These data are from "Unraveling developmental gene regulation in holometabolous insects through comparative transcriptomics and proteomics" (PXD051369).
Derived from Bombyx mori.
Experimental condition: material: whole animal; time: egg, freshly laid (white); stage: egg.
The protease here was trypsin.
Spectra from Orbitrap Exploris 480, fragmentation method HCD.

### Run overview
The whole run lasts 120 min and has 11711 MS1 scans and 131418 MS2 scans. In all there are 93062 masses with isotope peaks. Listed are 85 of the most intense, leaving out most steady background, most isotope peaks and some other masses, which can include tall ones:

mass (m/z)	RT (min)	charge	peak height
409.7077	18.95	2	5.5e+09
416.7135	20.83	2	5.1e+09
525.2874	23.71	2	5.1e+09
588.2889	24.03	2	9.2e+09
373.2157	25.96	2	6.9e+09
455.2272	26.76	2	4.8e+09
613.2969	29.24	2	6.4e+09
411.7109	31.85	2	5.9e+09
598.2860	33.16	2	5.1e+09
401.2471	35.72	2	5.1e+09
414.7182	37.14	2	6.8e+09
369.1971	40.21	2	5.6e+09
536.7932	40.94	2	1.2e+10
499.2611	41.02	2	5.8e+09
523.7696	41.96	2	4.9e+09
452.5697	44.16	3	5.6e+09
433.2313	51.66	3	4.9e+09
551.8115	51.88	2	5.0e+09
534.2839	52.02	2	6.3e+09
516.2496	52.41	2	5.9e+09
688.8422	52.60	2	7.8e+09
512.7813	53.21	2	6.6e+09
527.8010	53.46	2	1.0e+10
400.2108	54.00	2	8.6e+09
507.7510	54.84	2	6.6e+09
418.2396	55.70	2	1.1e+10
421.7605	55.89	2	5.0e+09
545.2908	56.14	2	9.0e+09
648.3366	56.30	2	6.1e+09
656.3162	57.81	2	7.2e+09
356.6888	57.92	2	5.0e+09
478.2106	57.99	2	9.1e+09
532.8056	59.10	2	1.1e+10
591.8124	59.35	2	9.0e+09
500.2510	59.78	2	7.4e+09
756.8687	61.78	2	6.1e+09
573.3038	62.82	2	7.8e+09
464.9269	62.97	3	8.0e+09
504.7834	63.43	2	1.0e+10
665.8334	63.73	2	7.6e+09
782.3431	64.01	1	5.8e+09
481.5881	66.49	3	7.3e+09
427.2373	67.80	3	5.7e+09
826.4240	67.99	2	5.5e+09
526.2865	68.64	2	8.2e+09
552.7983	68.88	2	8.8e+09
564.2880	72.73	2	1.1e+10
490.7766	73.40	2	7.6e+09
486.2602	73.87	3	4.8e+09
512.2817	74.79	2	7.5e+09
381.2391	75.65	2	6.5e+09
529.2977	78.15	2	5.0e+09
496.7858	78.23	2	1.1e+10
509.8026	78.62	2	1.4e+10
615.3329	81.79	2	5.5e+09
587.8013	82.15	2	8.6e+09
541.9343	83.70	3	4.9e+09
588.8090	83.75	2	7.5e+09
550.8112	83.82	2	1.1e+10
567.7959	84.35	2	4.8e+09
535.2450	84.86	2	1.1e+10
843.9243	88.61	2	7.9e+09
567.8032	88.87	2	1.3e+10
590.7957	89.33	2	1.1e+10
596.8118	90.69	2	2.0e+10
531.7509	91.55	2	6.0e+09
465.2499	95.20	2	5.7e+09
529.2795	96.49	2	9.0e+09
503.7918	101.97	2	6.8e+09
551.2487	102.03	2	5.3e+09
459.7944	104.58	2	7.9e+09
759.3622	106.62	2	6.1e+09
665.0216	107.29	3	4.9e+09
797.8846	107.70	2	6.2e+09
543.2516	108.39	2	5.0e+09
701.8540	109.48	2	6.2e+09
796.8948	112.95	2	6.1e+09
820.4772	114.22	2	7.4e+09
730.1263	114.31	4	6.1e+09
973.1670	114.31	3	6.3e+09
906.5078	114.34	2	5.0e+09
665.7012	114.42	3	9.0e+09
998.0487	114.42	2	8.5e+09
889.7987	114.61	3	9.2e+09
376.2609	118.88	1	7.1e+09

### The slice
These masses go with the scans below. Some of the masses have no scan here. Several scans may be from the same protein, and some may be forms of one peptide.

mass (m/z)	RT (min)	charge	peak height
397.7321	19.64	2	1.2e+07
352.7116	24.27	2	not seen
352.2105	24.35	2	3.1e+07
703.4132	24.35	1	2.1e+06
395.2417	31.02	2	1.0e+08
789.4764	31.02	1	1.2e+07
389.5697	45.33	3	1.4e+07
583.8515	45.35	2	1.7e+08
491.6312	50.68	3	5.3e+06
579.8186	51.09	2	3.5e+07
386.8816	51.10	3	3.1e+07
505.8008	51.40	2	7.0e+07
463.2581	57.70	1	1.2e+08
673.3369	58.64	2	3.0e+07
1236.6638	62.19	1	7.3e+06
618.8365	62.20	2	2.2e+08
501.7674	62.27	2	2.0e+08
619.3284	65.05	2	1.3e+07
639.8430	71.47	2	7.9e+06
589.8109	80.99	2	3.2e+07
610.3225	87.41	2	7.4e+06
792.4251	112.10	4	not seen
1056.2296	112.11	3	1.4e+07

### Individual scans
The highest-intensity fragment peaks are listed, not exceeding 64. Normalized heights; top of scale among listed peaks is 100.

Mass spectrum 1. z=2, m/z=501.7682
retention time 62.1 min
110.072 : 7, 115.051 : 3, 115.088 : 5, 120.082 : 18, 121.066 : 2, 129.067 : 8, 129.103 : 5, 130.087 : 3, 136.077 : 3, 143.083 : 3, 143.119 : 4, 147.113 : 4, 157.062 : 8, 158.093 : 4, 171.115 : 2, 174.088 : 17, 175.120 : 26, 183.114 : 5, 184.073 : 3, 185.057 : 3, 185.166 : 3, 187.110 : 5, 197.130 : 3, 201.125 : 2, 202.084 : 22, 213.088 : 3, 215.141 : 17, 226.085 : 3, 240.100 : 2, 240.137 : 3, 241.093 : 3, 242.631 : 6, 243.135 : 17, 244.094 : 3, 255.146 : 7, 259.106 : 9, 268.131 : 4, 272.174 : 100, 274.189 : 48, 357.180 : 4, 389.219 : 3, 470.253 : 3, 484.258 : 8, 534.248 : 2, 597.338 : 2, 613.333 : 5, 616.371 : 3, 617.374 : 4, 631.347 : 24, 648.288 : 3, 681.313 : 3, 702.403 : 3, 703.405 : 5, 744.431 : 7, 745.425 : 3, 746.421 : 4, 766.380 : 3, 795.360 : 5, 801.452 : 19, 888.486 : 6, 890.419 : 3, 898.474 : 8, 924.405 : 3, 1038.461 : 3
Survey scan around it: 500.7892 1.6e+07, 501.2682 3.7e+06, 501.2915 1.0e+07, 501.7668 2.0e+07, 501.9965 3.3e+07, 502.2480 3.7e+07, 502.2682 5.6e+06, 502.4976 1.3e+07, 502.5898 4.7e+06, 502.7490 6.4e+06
Best hit: NSGIELDVR
P(correct): 99%
Protein: Lipid storage droplets surface-binding protein 2 (100270785, A0A8R2G7F3)
Peaks accounted for: {"274.189": "y2", "175.120": "y1", "631.347": "y5", "202.084": "b2", "801.452": "y7", "174.088": "a2", "259.106": "b3", "744.431": "y6", "888.486": "y8", "613.333": "y5-H2O", "158.093": "y1-NH3", "143.119": "internal-GI-CO", "389.219": "y3", "185.057": "b2-NH3", "184.073": "b2-H2O", "241.093": "b3-H2O", "171.115": "internal-GI"}
Likely co-fragmented peptide: LENPQHGNFNEQLPDPR/4 at m/z 502.00, with b2 243.135, y2 272.174, b3 357.180, y4 484.258, y5 597.338, b8 890.419

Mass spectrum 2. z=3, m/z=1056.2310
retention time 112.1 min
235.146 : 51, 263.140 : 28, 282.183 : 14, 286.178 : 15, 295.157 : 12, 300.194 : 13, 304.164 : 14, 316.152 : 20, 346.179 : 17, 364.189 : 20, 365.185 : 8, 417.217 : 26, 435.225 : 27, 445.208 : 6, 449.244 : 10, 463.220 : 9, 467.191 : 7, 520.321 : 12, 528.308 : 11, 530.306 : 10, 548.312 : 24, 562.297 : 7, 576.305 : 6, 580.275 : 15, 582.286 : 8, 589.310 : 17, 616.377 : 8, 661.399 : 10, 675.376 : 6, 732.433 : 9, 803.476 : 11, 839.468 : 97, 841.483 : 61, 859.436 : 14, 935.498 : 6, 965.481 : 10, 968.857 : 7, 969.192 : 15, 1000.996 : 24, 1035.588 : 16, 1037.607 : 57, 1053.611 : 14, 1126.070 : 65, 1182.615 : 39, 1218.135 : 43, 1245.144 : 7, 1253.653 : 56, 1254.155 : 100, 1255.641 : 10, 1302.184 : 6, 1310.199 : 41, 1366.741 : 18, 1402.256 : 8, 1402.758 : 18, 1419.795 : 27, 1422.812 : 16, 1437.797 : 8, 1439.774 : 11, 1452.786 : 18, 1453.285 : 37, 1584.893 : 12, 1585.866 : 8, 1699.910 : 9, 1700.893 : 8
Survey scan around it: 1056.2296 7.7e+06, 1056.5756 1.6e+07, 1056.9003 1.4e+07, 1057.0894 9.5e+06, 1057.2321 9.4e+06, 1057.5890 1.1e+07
Best hit: YVTALLAALHLANVTSLQQQQQADREER
P(correct): 99%
Protein: Lipid storage droplets surface-binding protein 2 (100270785, A0A8R2G7F3)
Peaks accounted for: {"1254.155": "y22++ 13C", "1126.070": "y19++", "1253.653": "y22++", "235.146": "a2", "1218.135": "y21++", "1310.199": "y23++", "1182.615": "y20++", "1453.285": "y26++ 13C", "263.140": "b2", "435.225": "b4", "417.217": "b4-H2O", "548.312": "b5", "1000.996": "y17++", "364.189": "b3", "1452.786": "y26++", "1402.758": "y25++ 13C", "1366.741": "y24++", "346.179": "b3-H2O", "589.310": "y4", "969.192": "y26+++ 13C", "580.275": "y9++", "286.178": "internal-TAL", "1053.611": "b10", "304.164": "y2", "295.157": "y4++", "520.321": "a5", "803.476": "b8", "965.481": "y16++", "530.306": "b5-H2O", "661.399": "b6", "732.433": "b7", "1402.256": "y25++", "968.857": "y26+++", "1245.144": "y22-NH3++"}

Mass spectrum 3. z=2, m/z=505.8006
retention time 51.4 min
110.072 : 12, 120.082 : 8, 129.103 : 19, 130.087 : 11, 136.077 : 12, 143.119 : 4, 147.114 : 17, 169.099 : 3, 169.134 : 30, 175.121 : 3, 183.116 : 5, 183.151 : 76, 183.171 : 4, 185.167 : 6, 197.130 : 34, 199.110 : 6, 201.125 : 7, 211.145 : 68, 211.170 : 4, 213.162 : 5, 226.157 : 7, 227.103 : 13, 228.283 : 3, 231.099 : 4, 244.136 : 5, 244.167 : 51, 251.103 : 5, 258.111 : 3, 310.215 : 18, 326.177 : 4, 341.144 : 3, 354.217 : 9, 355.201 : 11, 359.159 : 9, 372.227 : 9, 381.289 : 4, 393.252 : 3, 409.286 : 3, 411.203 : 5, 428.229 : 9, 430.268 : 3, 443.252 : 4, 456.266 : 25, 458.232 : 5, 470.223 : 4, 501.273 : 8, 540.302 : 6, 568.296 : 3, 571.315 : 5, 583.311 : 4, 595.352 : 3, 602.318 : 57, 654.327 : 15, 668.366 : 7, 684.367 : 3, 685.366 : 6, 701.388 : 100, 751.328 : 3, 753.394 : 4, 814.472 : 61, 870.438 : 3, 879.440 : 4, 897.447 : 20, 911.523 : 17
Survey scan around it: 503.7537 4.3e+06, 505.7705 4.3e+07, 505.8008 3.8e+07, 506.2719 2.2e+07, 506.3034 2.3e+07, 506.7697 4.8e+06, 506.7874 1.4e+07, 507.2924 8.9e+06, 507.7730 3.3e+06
Best hit: VPLVTEQPK
P(correct): 99%
Protein: Lipid storage droplets surface-binding protein 2 (100270785, A0A8R2G7F3)
Peaks accounted for: {"701.388": "y6", "183.151": "internal-PL-CO", "211.145": "internal-PL", "814.472": "y7", "602.318": "y5", "244.167": "y2", "197.130": "b2", "169.134": "a2", "456.266": "y8++", "129.103": "y1-H2O", "310.215": "b3", "147.114": "y1", "911.523": "y8", "130.087": "y1-NH3", "355.201": "y3-NH3", "359.159": "internal-TEQ", "354.217": "y3-H2O", "372.227": "y3", "501.273": "y4", "226.157": "y2-H2O", "201.125": "internal-VT", "668.366": "internal-PLVTEQ", "185.167": "internal-LV-CO", "540.302": "internal-PLVTE", "213.162": "internal-LV", "183.116": "internal-VT-H2O", "231.099": "internal-TE", "381.289": "a4", "443.252": "internal-LVTE", "409.286": "b4", "684.367": "y6-NH3", "258.111": "internal-EQ"}

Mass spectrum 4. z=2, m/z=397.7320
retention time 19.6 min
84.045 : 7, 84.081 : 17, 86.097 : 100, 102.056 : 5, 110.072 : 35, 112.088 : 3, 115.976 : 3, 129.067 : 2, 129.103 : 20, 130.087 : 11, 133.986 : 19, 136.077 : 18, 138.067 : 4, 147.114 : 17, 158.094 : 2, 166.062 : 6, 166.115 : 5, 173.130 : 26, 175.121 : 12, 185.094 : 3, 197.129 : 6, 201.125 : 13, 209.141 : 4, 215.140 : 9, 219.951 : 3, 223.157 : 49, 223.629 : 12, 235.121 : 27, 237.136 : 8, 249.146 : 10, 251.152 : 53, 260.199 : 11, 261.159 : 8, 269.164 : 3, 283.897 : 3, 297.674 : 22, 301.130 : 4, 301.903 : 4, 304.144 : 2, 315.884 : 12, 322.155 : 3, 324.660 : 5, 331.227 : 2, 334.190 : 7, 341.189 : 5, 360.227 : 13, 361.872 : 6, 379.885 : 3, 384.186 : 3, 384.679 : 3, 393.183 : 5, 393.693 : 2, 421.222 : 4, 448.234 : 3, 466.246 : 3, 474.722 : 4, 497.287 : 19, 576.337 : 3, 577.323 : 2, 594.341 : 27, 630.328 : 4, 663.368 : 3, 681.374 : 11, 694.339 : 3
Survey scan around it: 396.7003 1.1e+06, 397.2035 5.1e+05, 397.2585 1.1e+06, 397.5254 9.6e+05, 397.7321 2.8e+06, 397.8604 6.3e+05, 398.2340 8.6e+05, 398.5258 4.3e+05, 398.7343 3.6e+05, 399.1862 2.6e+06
Best hit: ISPHVNK
P(correct): 99%
Protein: Lipid storage droplets surface-binding protein 2 (100270785, A0A8R2G7F3)
Peaks accounted for: {"86.097": "imm. L/I", "110.072": "imm. H", "235.121": "internal-PH", "594.341": "y5", "173.130": "a2", "297.674": "y5++", "129.103": "y1-H2O", "497.287": "y4", "84.081": "imm. K-NH3", "147.114": "y1", "201.125": "b2", "360.227": "y3", "681.374": "y6", "130.087": "y1-NH3", "249.146": "y4++", "261.159": "y2", "237.136": "internal-HV", "334.190": "internal-PHV", "341.189": "y6++", "209.141": "internal-HV-CO", "421.222": "internal-SPHV", "448.234": "internal-PHVN", "322.155": "internal-SPH", "663.368": "y6-H2O", "185.094": "internal-SP", "304.144": "internal-SPH-H2O"}

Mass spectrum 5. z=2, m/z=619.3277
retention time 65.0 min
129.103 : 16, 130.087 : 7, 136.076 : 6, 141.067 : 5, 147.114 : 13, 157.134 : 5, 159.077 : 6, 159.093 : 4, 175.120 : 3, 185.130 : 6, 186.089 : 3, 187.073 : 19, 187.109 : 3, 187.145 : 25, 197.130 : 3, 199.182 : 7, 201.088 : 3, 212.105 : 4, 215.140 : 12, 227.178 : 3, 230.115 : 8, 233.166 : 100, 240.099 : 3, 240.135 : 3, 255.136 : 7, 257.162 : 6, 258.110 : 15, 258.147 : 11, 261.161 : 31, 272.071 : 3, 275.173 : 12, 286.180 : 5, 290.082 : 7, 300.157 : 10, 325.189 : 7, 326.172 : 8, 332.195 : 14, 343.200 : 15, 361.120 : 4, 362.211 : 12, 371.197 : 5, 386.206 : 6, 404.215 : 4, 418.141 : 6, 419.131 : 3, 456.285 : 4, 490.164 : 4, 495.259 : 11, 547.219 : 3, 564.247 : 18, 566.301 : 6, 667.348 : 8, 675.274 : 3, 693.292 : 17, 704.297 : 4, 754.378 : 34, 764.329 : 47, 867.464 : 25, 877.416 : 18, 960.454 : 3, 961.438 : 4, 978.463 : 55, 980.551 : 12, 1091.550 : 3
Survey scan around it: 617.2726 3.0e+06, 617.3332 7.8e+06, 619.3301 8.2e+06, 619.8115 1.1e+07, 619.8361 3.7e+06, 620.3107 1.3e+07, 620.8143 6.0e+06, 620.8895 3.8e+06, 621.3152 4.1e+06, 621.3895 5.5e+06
Best hit: AN[Deamidated]ALLSTAYGQK
P(correct): 99%
Protein: Lipid storage droplets surface-binding protein 2 (100270785, A0A8R2G7F3)
Peaks accounted for: {"754.378": "y7", "867.464": "y8", "187.073": "b2", "129.103": "y1-H2O", "343.200": "a4", "258.110": "b3", "332.195": "y3", "147.114": "y1", "275.173": "y2", "980.551": "y9", "495.259": "y4", "258.147": "y2-NH3", "300.157": "internal-N[Deamidated]AL", "667.348": "y6", "230.115": "a3", "130.087": "y1-NH3", "566.301": "y5", "159.077": "a2", "136.076": "imm. Y", "257.162": "y2-H2O", "371.197": "b4", "240.099": "b3-H2O", "1091.550": "b11"}

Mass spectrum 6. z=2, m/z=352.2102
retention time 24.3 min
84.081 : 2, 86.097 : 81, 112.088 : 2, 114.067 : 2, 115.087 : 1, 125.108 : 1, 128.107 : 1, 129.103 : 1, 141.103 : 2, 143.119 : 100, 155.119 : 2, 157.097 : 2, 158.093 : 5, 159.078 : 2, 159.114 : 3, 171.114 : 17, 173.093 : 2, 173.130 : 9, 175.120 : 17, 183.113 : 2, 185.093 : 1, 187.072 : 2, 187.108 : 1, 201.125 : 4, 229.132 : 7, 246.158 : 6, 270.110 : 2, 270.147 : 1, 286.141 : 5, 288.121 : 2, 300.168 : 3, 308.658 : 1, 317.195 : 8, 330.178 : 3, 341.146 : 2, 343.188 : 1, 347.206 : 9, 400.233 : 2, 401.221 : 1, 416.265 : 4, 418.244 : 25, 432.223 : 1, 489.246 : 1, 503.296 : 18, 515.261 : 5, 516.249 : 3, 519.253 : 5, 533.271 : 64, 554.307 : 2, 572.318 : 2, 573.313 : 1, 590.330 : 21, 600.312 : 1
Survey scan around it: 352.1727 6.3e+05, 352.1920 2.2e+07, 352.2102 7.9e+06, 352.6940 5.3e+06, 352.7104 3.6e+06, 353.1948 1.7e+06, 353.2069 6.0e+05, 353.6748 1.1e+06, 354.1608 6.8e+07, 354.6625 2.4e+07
Best hit: LSSVAAR
P(correct): 98%
Protein: Lipid storage droplets surface-binding protein 2 (100270785, A0A8R2G7F3)
Peaks accounted for: {"86.097": "imm. L/I", "590.330": "y6", "503.296": "y5", "175.120": "y1", "173.130": "a2", "317.195": "y3", "229.132": "y2-NH3", "246.158": "y2", "158.093": "y1-NH3", "201.125": "b2", "416.265": "y4", "300.168": "y3-NH3", "112.088": "imm. R-NH3", "183.113": "b2-H2O", "572.318": "y6-H2O", "270.147": "b3-H2O"}

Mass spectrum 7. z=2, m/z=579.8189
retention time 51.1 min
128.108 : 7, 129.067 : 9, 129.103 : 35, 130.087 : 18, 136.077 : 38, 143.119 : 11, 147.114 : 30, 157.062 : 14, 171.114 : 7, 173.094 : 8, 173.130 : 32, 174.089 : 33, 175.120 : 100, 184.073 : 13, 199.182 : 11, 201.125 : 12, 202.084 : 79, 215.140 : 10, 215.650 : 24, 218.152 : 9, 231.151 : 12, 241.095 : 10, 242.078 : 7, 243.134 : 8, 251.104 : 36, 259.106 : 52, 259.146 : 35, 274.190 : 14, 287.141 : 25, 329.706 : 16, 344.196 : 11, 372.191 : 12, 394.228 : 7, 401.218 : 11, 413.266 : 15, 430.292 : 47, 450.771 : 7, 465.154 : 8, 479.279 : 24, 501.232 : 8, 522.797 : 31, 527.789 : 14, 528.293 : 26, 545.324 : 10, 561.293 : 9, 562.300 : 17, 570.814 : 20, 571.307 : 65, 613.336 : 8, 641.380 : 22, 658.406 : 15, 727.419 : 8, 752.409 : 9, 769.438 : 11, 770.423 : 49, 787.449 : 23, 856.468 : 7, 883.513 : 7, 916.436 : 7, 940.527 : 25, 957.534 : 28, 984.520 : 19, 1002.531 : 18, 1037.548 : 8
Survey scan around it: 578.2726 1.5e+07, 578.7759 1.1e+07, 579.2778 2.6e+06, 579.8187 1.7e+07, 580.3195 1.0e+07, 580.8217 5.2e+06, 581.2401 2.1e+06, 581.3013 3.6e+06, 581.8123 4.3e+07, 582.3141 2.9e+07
Against scan 1, the neutral mass is about 156.10 Da heavier. Recurring here: scan 1's b2, b3 and y1. Moved by the same mass: that scan's y2 to 430.292 (y3 here), y3 to 545.324 (y4 here), y5 to 787.449 (y6 here).
Best hit: NSGIELDVRR
P(correct): 99%
Protein: Lipid storage droplets surface-binding protein 2 (100270785, A0A8R2G7F3)
Peaks accounted for: {"175.120": "y1", "202.084": "b2", "571.307": "precursor-NH3++", "259.106": "b3", "770.423": "y6-NH3", "430.292": "y3", "174.089": "a2", "522.797": "y9++", "528.293": "y4-NH3", "940.527": "y8-NH3", "479.279": "y8++", "787.449": "y6", "641.380": "y5-NH3", "570.814": "precursor-H2O++", "984.520": "b9", "329.706": "y5++", "658.406": "y5", "413.266": "y3-NH3", "184.073": "b2-H2O", "372.191": "b4", "344.196": "a4", "143.119": "internal-GI-CO", "769.438": "y6-H2O", "545.324": "y4", "241.095": "b3-H2O", "215.140": "internal-IE-CO", "501.232": "b5", "243.134": "internal-IE", "171.114": "internal-GI", "242.078": "b3-NH3", "883.513": "y7-NH3", "394.228": "y6++", "450.771": "y7++"}

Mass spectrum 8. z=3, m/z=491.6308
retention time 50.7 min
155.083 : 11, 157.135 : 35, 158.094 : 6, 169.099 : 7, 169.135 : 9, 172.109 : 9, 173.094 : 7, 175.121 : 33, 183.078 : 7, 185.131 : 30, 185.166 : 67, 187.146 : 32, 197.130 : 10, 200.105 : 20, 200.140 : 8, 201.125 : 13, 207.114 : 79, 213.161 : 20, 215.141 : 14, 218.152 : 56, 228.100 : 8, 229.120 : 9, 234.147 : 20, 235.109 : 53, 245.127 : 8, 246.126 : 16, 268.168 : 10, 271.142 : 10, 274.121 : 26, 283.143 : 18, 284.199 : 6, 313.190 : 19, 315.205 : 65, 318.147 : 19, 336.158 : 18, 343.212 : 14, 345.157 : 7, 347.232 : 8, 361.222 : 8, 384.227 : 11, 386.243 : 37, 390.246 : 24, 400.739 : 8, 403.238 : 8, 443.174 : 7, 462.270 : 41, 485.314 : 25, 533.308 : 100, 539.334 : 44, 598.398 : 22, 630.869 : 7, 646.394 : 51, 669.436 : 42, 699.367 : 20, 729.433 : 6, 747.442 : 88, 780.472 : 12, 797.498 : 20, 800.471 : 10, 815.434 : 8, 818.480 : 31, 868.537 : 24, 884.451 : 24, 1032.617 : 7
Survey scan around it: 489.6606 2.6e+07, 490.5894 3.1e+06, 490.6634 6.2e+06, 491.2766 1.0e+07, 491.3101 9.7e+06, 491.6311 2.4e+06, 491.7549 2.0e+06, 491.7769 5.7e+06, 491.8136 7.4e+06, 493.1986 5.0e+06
Best hit: VIVETTK[Carbamidomethyl]QAVLSK
P(correct): 30%
Alternative assignments: something else (70%)
Protein: Lipid storage droplets surface-binding protein 2 (100270785, A0A8R2G7F3), if the peptide is right
Peaks accounted for: {"185.166": "a2", "234.147": "y2", "213.161": "b2", "215.141": "y4-NH3++", "347.232": "y3", "630.869": "y11++", "1032.617": "y9"}

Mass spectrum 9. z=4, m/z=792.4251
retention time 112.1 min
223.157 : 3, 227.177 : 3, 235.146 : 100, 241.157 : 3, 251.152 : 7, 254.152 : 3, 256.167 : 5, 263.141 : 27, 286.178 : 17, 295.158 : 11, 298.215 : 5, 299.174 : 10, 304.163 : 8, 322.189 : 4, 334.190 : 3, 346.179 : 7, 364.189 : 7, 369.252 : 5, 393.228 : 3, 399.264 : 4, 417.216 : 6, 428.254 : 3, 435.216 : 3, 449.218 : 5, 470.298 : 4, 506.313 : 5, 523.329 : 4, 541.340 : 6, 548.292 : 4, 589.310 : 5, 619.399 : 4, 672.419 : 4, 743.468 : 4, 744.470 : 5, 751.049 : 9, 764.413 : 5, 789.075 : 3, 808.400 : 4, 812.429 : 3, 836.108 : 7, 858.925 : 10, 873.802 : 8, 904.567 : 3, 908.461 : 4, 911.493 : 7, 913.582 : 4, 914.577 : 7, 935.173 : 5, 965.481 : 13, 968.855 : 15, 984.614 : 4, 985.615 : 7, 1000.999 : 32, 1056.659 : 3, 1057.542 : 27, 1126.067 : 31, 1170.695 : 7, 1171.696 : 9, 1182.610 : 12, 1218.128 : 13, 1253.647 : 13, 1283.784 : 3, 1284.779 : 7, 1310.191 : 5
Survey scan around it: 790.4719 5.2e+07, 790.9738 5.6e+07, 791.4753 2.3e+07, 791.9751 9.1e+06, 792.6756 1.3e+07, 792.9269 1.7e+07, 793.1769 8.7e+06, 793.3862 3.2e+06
The same neutral mass as scan 2, in a different charge state and at about the same time. The peaks in common include that scan's y16++, y17++, y19++, y20++, y21++, y22++, y23++ and y26+++.
Best hit: YVTALLAALHLANVTSLQQQQQADREER
P(correct): 99%
Protein: Lipid storage droplets surface-binding protein 2 (100270785, A0A8R2G7F3)
Peaks accounted for: {"235.146": "a2", "1000.999": "y17++", "1126.067": "y19++", "1057.542": "y18++", "263.141": "b2", "286.178": "internal-TAL", "968.855": "y26+++", "1253.647": "y22++", "1218.128": "y21++", "965.481": "y16++", "1182.610": "y20++", "295.158": "y4++", "299.174": "internal-LAN", "858.925": "y14++", "751.049": "y19+++", "873.802": "y23+++", "304.163": "y2", "364.189": "b3", "346.179": "b3-H2O", "911.493": "y24+++", "251.152": "internal-LH", "836.108": "y22+++", "417.216": "b4-H2O", "589.310": "y4", "369.252": "internal-ALLA", "935.173": "y25+++", "1310.191": "y23++", "298.215": "internal-ALL", "256.167": "internal-LAA", "399.264": "internal-TALL", "808.400": "y13++", "908.461": "y15++", "322.189": "internal-ALH", "812.429": "y21+++", "393.228": "internal-AALH", "227.177": "internal-LL", "223.157": "internal-LH-CO"}

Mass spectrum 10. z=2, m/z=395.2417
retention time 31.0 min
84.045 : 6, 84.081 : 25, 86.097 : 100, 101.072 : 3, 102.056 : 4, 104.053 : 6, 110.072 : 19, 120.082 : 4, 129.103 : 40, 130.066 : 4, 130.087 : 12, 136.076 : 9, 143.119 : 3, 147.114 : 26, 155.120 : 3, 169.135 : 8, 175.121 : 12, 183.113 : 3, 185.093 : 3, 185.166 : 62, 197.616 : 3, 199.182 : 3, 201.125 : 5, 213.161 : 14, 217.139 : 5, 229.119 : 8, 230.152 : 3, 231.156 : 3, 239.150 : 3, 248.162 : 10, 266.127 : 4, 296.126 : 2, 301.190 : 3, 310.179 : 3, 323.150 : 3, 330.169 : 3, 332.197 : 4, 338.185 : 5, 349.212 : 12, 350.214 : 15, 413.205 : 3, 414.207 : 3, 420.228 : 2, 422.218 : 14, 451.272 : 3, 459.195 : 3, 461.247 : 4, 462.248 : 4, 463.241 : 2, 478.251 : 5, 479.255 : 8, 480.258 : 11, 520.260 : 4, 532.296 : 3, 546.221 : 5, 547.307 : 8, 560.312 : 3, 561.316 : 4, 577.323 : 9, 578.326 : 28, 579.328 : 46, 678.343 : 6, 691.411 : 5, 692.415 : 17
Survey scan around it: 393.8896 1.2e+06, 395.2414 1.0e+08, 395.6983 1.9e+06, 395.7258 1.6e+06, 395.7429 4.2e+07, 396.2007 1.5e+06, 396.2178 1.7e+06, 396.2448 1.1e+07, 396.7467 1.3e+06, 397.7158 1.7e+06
Best hit: VIVETTK
P(correct): 98%
Protein: Lipid storage droplets surface-binding protein 2 (100270785, A0A8R2G7F3)
Peaks accounted for: {"86.097": "imm. L/I", "185.166": "a2", "129.103": "y1-H2O", "147.114": "y1", "84.081": "imm. K-NH3", "213.161": "b2", "130.087": "y1-NH3", "349.212": "y3", "248.162": "y2", "577.323": "y5", "84.045": "imm. E-H2O", "478.251": "y4", "102.056": "imm. E", "330.169": "internal-VET", "230.152": "y2-H2O"}

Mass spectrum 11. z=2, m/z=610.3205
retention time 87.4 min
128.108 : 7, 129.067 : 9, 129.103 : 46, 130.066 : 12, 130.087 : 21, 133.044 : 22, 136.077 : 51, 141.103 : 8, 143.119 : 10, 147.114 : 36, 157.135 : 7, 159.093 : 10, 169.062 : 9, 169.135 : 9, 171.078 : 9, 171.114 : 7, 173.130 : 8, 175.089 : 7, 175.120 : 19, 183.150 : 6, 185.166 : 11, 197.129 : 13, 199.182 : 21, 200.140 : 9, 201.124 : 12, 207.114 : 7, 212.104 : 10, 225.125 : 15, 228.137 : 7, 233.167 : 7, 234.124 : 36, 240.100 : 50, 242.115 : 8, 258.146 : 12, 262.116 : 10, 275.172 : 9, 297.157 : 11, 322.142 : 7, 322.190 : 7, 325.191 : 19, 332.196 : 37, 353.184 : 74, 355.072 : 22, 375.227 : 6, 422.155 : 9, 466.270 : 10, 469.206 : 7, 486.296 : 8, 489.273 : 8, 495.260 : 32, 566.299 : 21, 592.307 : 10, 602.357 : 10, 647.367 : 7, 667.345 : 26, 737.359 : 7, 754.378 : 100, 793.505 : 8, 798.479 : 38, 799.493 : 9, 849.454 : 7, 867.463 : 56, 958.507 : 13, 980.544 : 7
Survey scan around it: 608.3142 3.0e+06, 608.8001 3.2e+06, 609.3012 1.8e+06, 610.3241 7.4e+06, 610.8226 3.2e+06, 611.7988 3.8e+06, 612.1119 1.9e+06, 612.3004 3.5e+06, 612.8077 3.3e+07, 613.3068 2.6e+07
Compared with scan 5, this peptide measures about 18.01 Da lighter. Recurring here: that scan's y2, y3, y4, y5, y6, y7, y8 and y9. Moved by the same mass: that scan's b2 to 169.062, b3 to 240.100, b4 to 353.184.
Best hit: AN[Ammonia-loss]ALLSTAYGQK
P(correct): 70%
Alternative assignments: something else (30%)
Protein: Lipid storage droplets surface-binding protein 2 (100270785, A0A8R2G7F3), if the peptide is right
Peaks accounted for: {"754.378": "y7", "353.184": "b4", "867.463": "y8", "136.077": "imm. Y", "240.100": "b3", "129.103": "y1-H2O", "332.196": "y3", "147.114": "y1", "495.260": "y4", "667.345": "y6", "566.299": "y5", "130.087": "y1-NH3", "325.191": "a4", "258.146": "y2-NH3", "201.124": "internal-LS", "466.270": "b5", "212.104": "a3", "275.172": "y2", "169.062": "b2", "173.130": "internal-LS-CO", "737.359": "y7-NH3", "849.454": "y8-H2O", "980.544": "y9"}

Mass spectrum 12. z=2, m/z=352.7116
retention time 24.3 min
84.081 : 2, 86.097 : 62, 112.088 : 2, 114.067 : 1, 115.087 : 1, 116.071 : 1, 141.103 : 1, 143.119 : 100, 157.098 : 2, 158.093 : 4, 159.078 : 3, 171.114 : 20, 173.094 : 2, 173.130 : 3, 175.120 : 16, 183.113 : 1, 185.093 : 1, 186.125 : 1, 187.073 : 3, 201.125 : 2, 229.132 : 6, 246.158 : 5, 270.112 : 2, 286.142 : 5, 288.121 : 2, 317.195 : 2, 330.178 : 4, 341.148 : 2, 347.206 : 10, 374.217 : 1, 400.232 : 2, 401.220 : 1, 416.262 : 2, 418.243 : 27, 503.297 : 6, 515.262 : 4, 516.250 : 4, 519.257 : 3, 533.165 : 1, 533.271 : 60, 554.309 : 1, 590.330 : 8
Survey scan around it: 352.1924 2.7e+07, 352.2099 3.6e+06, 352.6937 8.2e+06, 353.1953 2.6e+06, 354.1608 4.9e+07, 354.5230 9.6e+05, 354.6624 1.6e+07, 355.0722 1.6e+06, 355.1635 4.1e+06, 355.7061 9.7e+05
Best hit: LSSVAAR as its M+1 isotope
P(correct): 99%
Protein: Lipid storage droplets surface-binding protein 2 (100270785, A0A8R2G7F3)
Peaks accounted for: {"86.097": "imm. L/I", "175.120": "y1", "590.330": "y6", "503.297": "y5", "229.132": "y2-NH3", "246.158": "y2", "158.093": "y1-NH3", "173.130": "a2", "317.195": "y3", "201.125": "b2", "416.262": "y4", "112.088": "imm. R-NH3", "183.113": "b2-H2O"}

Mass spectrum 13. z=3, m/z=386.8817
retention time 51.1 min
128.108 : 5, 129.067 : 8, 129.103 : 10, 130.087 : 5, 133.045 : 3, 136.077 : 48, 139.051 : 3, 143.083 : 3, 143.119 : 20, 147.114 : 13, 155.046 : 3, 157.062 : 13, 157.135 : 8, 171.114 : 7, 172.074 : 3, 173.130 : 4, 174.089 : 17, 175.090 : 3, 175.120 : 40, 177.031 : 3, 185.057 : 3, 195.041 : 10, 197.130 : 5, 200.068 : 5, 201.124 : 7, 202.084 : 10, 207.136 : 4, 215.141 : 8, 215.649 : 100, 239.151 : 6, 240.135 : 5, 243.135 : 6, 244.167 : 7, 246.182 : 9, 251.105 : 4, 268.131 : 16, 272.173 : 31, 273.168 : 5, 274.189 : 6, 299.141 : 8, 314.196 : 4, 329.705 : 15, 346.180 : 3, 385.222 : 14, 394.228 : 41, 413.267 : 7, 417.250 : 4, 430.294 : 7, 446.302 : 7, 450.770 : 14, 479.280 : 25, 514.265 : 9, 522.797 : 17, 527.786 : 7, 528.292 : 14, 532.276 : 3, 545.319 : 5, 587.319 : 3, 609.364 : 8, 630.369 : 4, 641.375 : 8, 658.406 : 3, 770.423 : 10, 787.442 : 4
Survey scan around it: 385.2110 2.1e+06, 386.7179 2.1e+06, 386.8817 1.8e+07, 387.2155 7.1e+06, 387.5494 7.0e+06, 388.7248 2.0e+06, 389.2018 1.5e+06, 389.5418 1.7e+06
The same neutral mass as scan 7, in a different charge state and at about the same time. Shared peaks include scan 7's y4, y5, y5++, y6, y6++, y7++, y8++ and y9++.
Best hit: NSGIELDVRR
P(correct): 99%
Protein: Lipid storage droplets surface-binding protein 2 (100270785, A0A8R2G7F3)
Peaks accounted for: {"215.649": "y3++", "394.228": "y6++", "175.120": "y1", "479.280": "y8++", "143.119": "internal-GI-CO", "174.089": "a2", "522.797": "y9++", "329.705": "y5++", "528.292": "y4-NH3", "450.770": "y7++", "385.222": "y6-H2O++", "202.084": "b2", "770.423": "y6-NH3", "641.375": "y5-NH3", "215.141": "internal-IE-CO", "430.294": "y3", "171.114": "internal-GI", "413.267": "y3-NH3", "243.135": "internal-IE", "545.319": "y4", "314.196": "y2-NH3", "207.136": "y3-NH3++", "787.442": "y6", "658.406": "y5", "185.057": "b2-NH3"}

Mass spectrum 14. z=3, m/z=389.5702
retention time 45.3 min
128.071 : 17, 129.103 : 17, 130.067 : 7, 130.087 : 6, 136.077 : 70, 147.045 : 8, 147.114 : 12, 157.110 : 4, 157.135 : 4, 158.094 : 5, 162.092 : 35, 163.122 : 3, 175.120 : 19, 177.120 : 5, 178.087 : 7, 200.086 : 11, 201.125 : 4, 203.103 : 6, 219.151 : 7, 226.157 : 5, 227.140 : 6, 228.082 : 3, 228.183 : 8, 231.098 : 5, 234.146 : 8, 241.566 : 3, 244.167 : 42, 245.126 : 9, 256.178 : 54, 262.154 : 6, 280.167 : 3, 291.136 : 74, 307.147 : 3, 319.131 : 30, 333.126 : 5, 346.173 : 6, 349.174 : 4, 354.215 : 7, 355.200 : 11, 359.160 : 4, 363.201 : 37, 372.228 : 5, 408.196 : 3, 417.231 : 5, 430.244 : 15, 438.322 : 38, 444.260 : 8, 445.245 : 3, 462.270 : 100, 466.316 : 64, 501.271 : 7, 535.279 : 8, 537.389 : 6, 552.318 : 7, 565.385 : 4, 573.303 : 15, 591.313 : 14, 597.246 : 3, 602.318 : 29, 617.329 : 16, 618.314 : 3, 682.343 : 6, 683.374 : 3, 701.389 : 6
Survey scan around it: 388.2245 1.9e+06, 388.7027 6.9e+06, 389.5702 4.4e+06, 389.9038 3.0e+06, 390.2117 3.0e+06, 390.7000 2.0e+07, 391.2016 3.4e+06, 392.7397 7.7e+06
Against scan 3, the neutral mass is about 156.10 Da heavier. Shared peaks include scan 3's y1, y2, y3, y4, y5 and y6. Shifted by that mass: that scan's b3 to 466.316 (b4 here), b4 to 565.385 (b5 here).
Best hit: RVPLVTEQPK
P(correct): 99%
Protein: Lipid storage droplets surface-binding protein 2 (100270785, A0A8R2G7F3)
Peaks accounted for: {"462.270": "b8++", "466.316": "b4", "256.178": "b2", "244.167": "y2", "438.322": "a4", "602.318": "y5", "129.103": "y1-H2O", "147.114": "y1", "355.200": "y3-NH3", "228.183": "a2", "501.271": "y4", "354.215": "y3-H2O", "701.389": "y6", "227.140": "y2-NH3", "130.087": "y1-NH3", "537.389": "a5", "226.157": "y2-H2O", "177.120": "b3++", "372.228": "y3", "565.385": "b5", "359.160": "internal-TEQ", "683.374": "y6-H2O"}

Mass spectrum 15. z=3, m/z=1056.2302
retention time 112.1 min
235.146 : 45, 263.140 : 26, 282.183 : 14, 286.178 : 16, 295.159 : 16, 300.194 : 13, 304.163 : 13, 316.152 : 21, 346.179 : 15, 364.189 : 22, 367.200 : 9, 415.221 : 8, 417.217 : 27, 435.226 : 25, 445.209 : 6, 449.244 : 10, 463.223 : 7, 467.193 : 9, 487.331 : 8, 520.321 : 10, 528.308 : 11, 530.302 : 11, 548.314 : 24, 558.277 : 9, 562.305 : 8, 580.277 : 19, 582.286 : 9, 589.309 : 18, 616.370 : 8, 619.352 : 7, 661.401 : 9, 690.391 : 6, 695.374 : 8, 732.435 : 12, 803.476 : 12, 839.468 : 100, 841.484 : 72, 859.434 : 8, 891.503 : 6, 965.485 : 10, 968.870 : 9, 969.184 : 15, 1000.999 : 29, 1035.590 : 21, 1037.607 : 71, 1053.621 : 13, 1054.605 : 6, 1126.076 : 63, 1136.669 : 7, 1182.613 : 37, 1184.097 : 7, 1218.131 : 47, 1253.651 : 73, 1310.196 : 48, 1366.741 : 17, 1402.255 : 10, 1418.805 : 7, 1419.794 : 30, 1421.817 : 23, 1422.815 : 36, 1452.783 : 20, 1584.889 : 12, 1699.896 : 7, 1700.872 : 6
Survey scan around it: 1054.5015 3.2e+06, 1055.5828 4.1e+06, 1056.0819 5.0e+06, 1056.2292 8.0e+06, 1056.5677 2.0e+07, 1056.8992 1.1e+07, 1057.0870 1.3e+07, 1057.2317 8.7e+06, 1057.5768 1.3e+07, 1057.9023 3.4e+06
Same precursor as scan 2 and at about the same time. Shared peaks include that scan's y19++, y20++, y21++, y22++, y23++, y24++, y25++ and y26++.
Best hit: YVTALLAALHLANVTSLQQQQQADREER
P(correct): 99%
Protein: Lipid storage droplets surface-binding protein 2 (100270785, A0A8R2G7F3)
Peaks accounted for: {"1253.651": "y22++", "1126.076": "y19++", "1310.196": "y23++", "1218.131": "y21++", "235.146": "a2", "1182.613": "y20++", "1000.999": "y17++", "417.217": "b4-H2O", "263.140": "b2", "435.226": "b4", "548.314": "b5", "364.189": "b3", "1035.590": "b10-H2O", "1452.783": "y26++", "580.277": "y9++", "589.309": "y4", "1366.741": "y24++", "286.178": "internal-TAL", "295.159": "y4++", "346.179": "b3-H2O", "304.163": "y2", "1053.621": "b10", "803.476": "b8", "732.435": "b7", "530.302": "b5-H2O", "520.321": "a5", "1402.255": "y25++", "965.485": "y16++", "661.401": "b6"}

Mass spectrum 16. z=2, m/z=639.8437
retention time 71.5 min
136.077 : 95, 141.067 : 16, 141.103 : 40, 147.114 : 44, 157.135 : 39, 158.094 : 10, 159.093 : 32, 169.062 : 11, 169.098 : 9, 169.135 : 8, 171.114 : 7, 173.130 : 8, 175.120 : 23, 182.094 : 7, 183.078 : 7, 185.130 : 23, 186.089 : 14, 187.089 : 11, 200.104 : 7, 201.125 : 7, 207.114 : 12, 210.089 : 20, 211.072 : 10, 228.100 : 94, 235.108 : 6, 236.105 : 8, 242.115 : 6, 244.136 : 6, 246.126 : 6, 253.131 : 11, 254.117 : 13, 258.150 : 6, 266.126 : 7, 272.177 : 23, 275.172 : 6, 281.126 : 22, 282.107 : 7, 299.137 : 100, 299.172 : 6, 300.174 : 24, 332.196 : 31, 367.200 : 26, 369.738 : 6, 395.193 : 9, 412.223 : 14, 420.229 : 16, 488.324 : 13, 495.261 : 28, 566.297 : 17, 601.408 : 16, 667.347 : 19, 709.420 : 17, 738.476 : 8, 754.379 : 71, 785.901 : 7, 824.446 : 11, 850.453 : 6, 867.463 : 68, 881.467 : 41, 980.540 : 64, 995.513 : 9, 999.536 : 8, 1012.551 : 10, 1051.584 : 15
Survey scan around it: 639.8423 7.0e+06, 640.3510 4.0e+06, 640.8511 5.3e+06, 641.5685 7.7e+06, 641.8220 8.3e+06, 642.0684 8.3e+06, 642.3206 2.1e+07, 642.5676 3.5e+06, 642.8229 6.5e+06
Relative to scan 5, this peptide measures about 41.03 Da heavier. Recurring here: that scan's y2, y3, y4, y5, y6, y7, y8 and y9. Shifted by that mass: scan 5's b2 to 228.100, b3 to 299.137, b4 to 412.223.
Best hit: [Acetyl]-ANALLSTAYGQK
P(correct): 65%
Alternative assignments: something else (35%)
Protein: Lipid storage droplets surface-binding protein 2 (100270785, A0A8R2G7F3), if the peptide is right
Peaks accounted for: {"299.137": "b3", "136.077": "imm. Y", "228.100": "b2", "754.379": "y7", "867.463": "y8", "980.540": "y9", "147.114": "y1", "157.135": "internal-AL-CO", "332.196": "y3", "495.261": "y4", "185.130": "internal-AL", "281.126": "b3-H2O", "210.089": "b2-H2O", "667.347": "y6", "566.297": "y5", "1051.584": "y10", "412.223": "b4", "186.089": "internal-NA", "207.114": "internal-AY-CO", "158.094": "internal-NA-CO", "211.072": "b2-NH3", "395.193": "b4-NH3", "173.130": "internal-LS-CO", "201.125": "internal-LS", "200.104": "a2", "235.108": "internal-AY", "275.172": "y2", "299.172": "internal-NAL", "258.150": "y2-NH3"}

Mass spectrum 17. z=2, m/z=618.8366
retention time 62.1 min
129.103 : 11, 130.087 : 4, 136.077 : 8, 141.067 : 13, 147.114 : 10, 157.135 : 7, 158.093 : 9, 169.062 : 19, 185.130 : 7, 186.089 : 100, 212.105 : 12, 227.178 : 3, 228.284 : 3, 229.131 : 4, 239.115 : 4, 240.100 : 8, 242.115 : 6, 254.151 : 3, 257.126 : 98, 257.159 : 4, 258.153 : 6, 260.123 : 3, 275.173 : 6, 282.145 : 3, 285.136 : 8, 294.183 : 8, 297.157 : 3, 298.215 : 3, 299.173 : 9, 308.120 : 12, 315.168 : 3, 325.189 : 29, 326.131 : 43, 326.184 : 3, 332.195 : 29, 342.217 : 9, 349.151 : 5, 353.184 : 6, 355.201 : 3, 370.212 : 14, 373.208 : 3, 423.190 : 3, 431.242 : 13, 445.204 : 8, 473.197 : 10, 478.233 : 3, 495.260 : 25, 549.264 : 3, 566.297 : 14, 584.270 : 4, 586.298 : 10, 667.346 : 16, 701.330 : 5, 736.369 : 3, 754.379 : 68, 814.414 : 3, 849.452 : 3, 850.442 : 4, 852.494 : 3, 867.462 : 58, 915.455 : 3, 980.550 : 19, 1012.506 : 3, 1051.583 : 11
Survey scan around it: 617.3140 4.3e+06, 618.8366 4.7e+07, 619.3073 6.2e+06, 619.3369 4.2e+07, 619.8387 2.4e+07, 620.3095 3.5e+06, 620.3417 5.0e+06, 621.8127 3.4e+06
Against scan 5, the neutral mass is about 0.98 Da lighter. The peaks in common include that scan's y2, y3, y4, y5, y6, y7, y8 and y9. Shifted by that mass: scan 5's b2 to 186.089, b3 to 257.126, b4 to 370.212.
Best hit: ANALLSTAYGQK
P(correct): 99%
Protein: Lipid storage droplets surface-binding protein 2 (100270785, A0A8R2G7F3)
Peaks accounted for: {"186.089": "b2", "257.126": "b3", "754.379": "y7", "867.462": "y8", "332.195": "y3", "495.260": "y4", "980.550": "y9", "169.062": "b2-NH3", "667.346": "y6", "566.297": "y5", "370.212": "b4", "1051.583": "y10", "129.103": "y1-H2O", "147.114": "y1", "299.173": "internal-NAL", "158.093": "a2", "342.217": "a4", "240.100": "b3-NH3", "136.077": "imm. Y", "157.135": "internal-AL-CO", "185.130": "internal-AL", "353.184": "b4-NH3", "275.173": "y2", "349.151": "internal-YGQ", "850.442": "y8-NH3", "130.087": "y1-NH3", "239.115": "b3-H2O", "229.131": "a3", "373.208": "internal-LSTA", "423.190": "internal-STAY", "315.168": "y3-NH3", "478.233": "y4-NH3", "736.369": "y7-H2O", "849.452": "y8-H2O", "227.178": "internal-LL", "298.215": "internal-ALL"}

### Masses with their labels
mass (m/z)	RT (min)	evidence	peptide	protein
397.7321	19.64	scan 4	ISPHVNK	Lipid storage droplets surface-binding protein 2 (A0A8R2G7F3)
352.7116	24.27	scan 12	LSSVAAR as its M+1 isotope	Lipid storage droplets surface-binding protein 2 (A0A8R2G7F3)
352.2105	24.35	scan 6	LSSVAAR	Lipid storage droplets surface-binding protein 2 (A0A8R2G7F3)
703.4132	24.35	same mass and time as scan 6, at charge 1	LSSVAAR	Lipid storage droplets surface-binding protein 2 (A0A8R2G7F3)
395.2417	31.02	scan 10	VIVETTK	Lipid storage droplets surface-binding protein 2 (A0A8R2G7F3)
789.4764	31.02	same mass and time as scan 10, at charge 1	VIVETTK	Lipid storage droplets surface-binding protein 2 (A0A8R2G7F3)
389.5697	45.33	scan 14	RVPLVTEQPK	Lipid storage droplets surface-binding protein 2 (A0A8R2G7F3)
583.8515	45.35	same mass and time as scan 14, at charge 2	RVPLVTEQPK	Lipid storage droplets surface-binding protein 2 (A0A8R2G7F3)
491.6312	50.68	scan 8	VIVETTK[Carbamidomethyl]QAVLSK (only a guess)	Lipid storage droplets surface-binding protein 2 (A0A8R2G7F3), if the peptide is right
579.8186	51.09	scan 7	NSGIELDVRR	Lipid storage droplets surface-binding protein 2 (A0A8R2G7F3)
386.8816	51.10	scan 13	NSGIELDVRR	Lipid storage droplets surface-binding protein 2 (A0A8R2G7F3)
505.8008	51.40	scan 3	VPLVTEQPK	Lipid storage droplets surface-binding protein 2 (A0A8R2G7F3)
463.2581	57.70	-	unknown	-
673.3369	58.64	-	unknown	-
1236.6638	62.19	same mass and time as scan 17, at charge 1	ANALLSTAYGQK	Lipid storage droplets surface-binding protein 2 (A0A8R2G7F3)
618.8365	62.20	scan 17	ANALLSTAYGQK	Lipid storage droplets surface-binding protein 2 (A0A8R2G7F3)
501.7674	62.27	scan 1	NSGIELDVR	Lipid storage droplets surface-binding protein 2 (A0A8R2G7F3)
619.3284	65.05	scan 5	AN[Deamidated]ALLSTAYGQK	Lipid storage droplets surface-binding protein 2 (A0A8R2G7F3)
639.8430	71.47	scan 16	[Acetyl]-ANALLSTAYGQK (uncertain)	Lipid storage droplets surface-binding protein 2 (A0A8R2G7F3), if the peptide is right
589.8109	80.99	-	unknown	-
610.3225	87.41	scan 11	AN[Ammonia-loss]ALLSTAYGQK (uncertain)	Lipid storage droplets surface-binding protein 2 (A0A8R2G7F3), if the peptide is right
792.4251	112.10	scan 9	YVTALLAALHLANVTSLQQQQQADREER	Lipid storage droplets surface-binding protein 2 (A0A8R2G7F3)
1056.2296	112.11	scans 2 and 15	YVTALLAALHLANVTSLQQQQQADREER	Lipid storage droplets surface-binding protein 2 (A0A8R2G7F3)

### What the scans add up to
- Scans 1, 2, 3, 4, 5, 6, 7, 9, 10, 12, 13, 14, 15 and 17: 9 peptides of Lipid storage droplets surface-binding protein 2 (100270785, A0A8R2G7F3). These scans cover residues 91-107, 114-120, 144-155, 206-212 and 227-264 of its 306 residues. Scans 8, 11 and 16 may belong here too.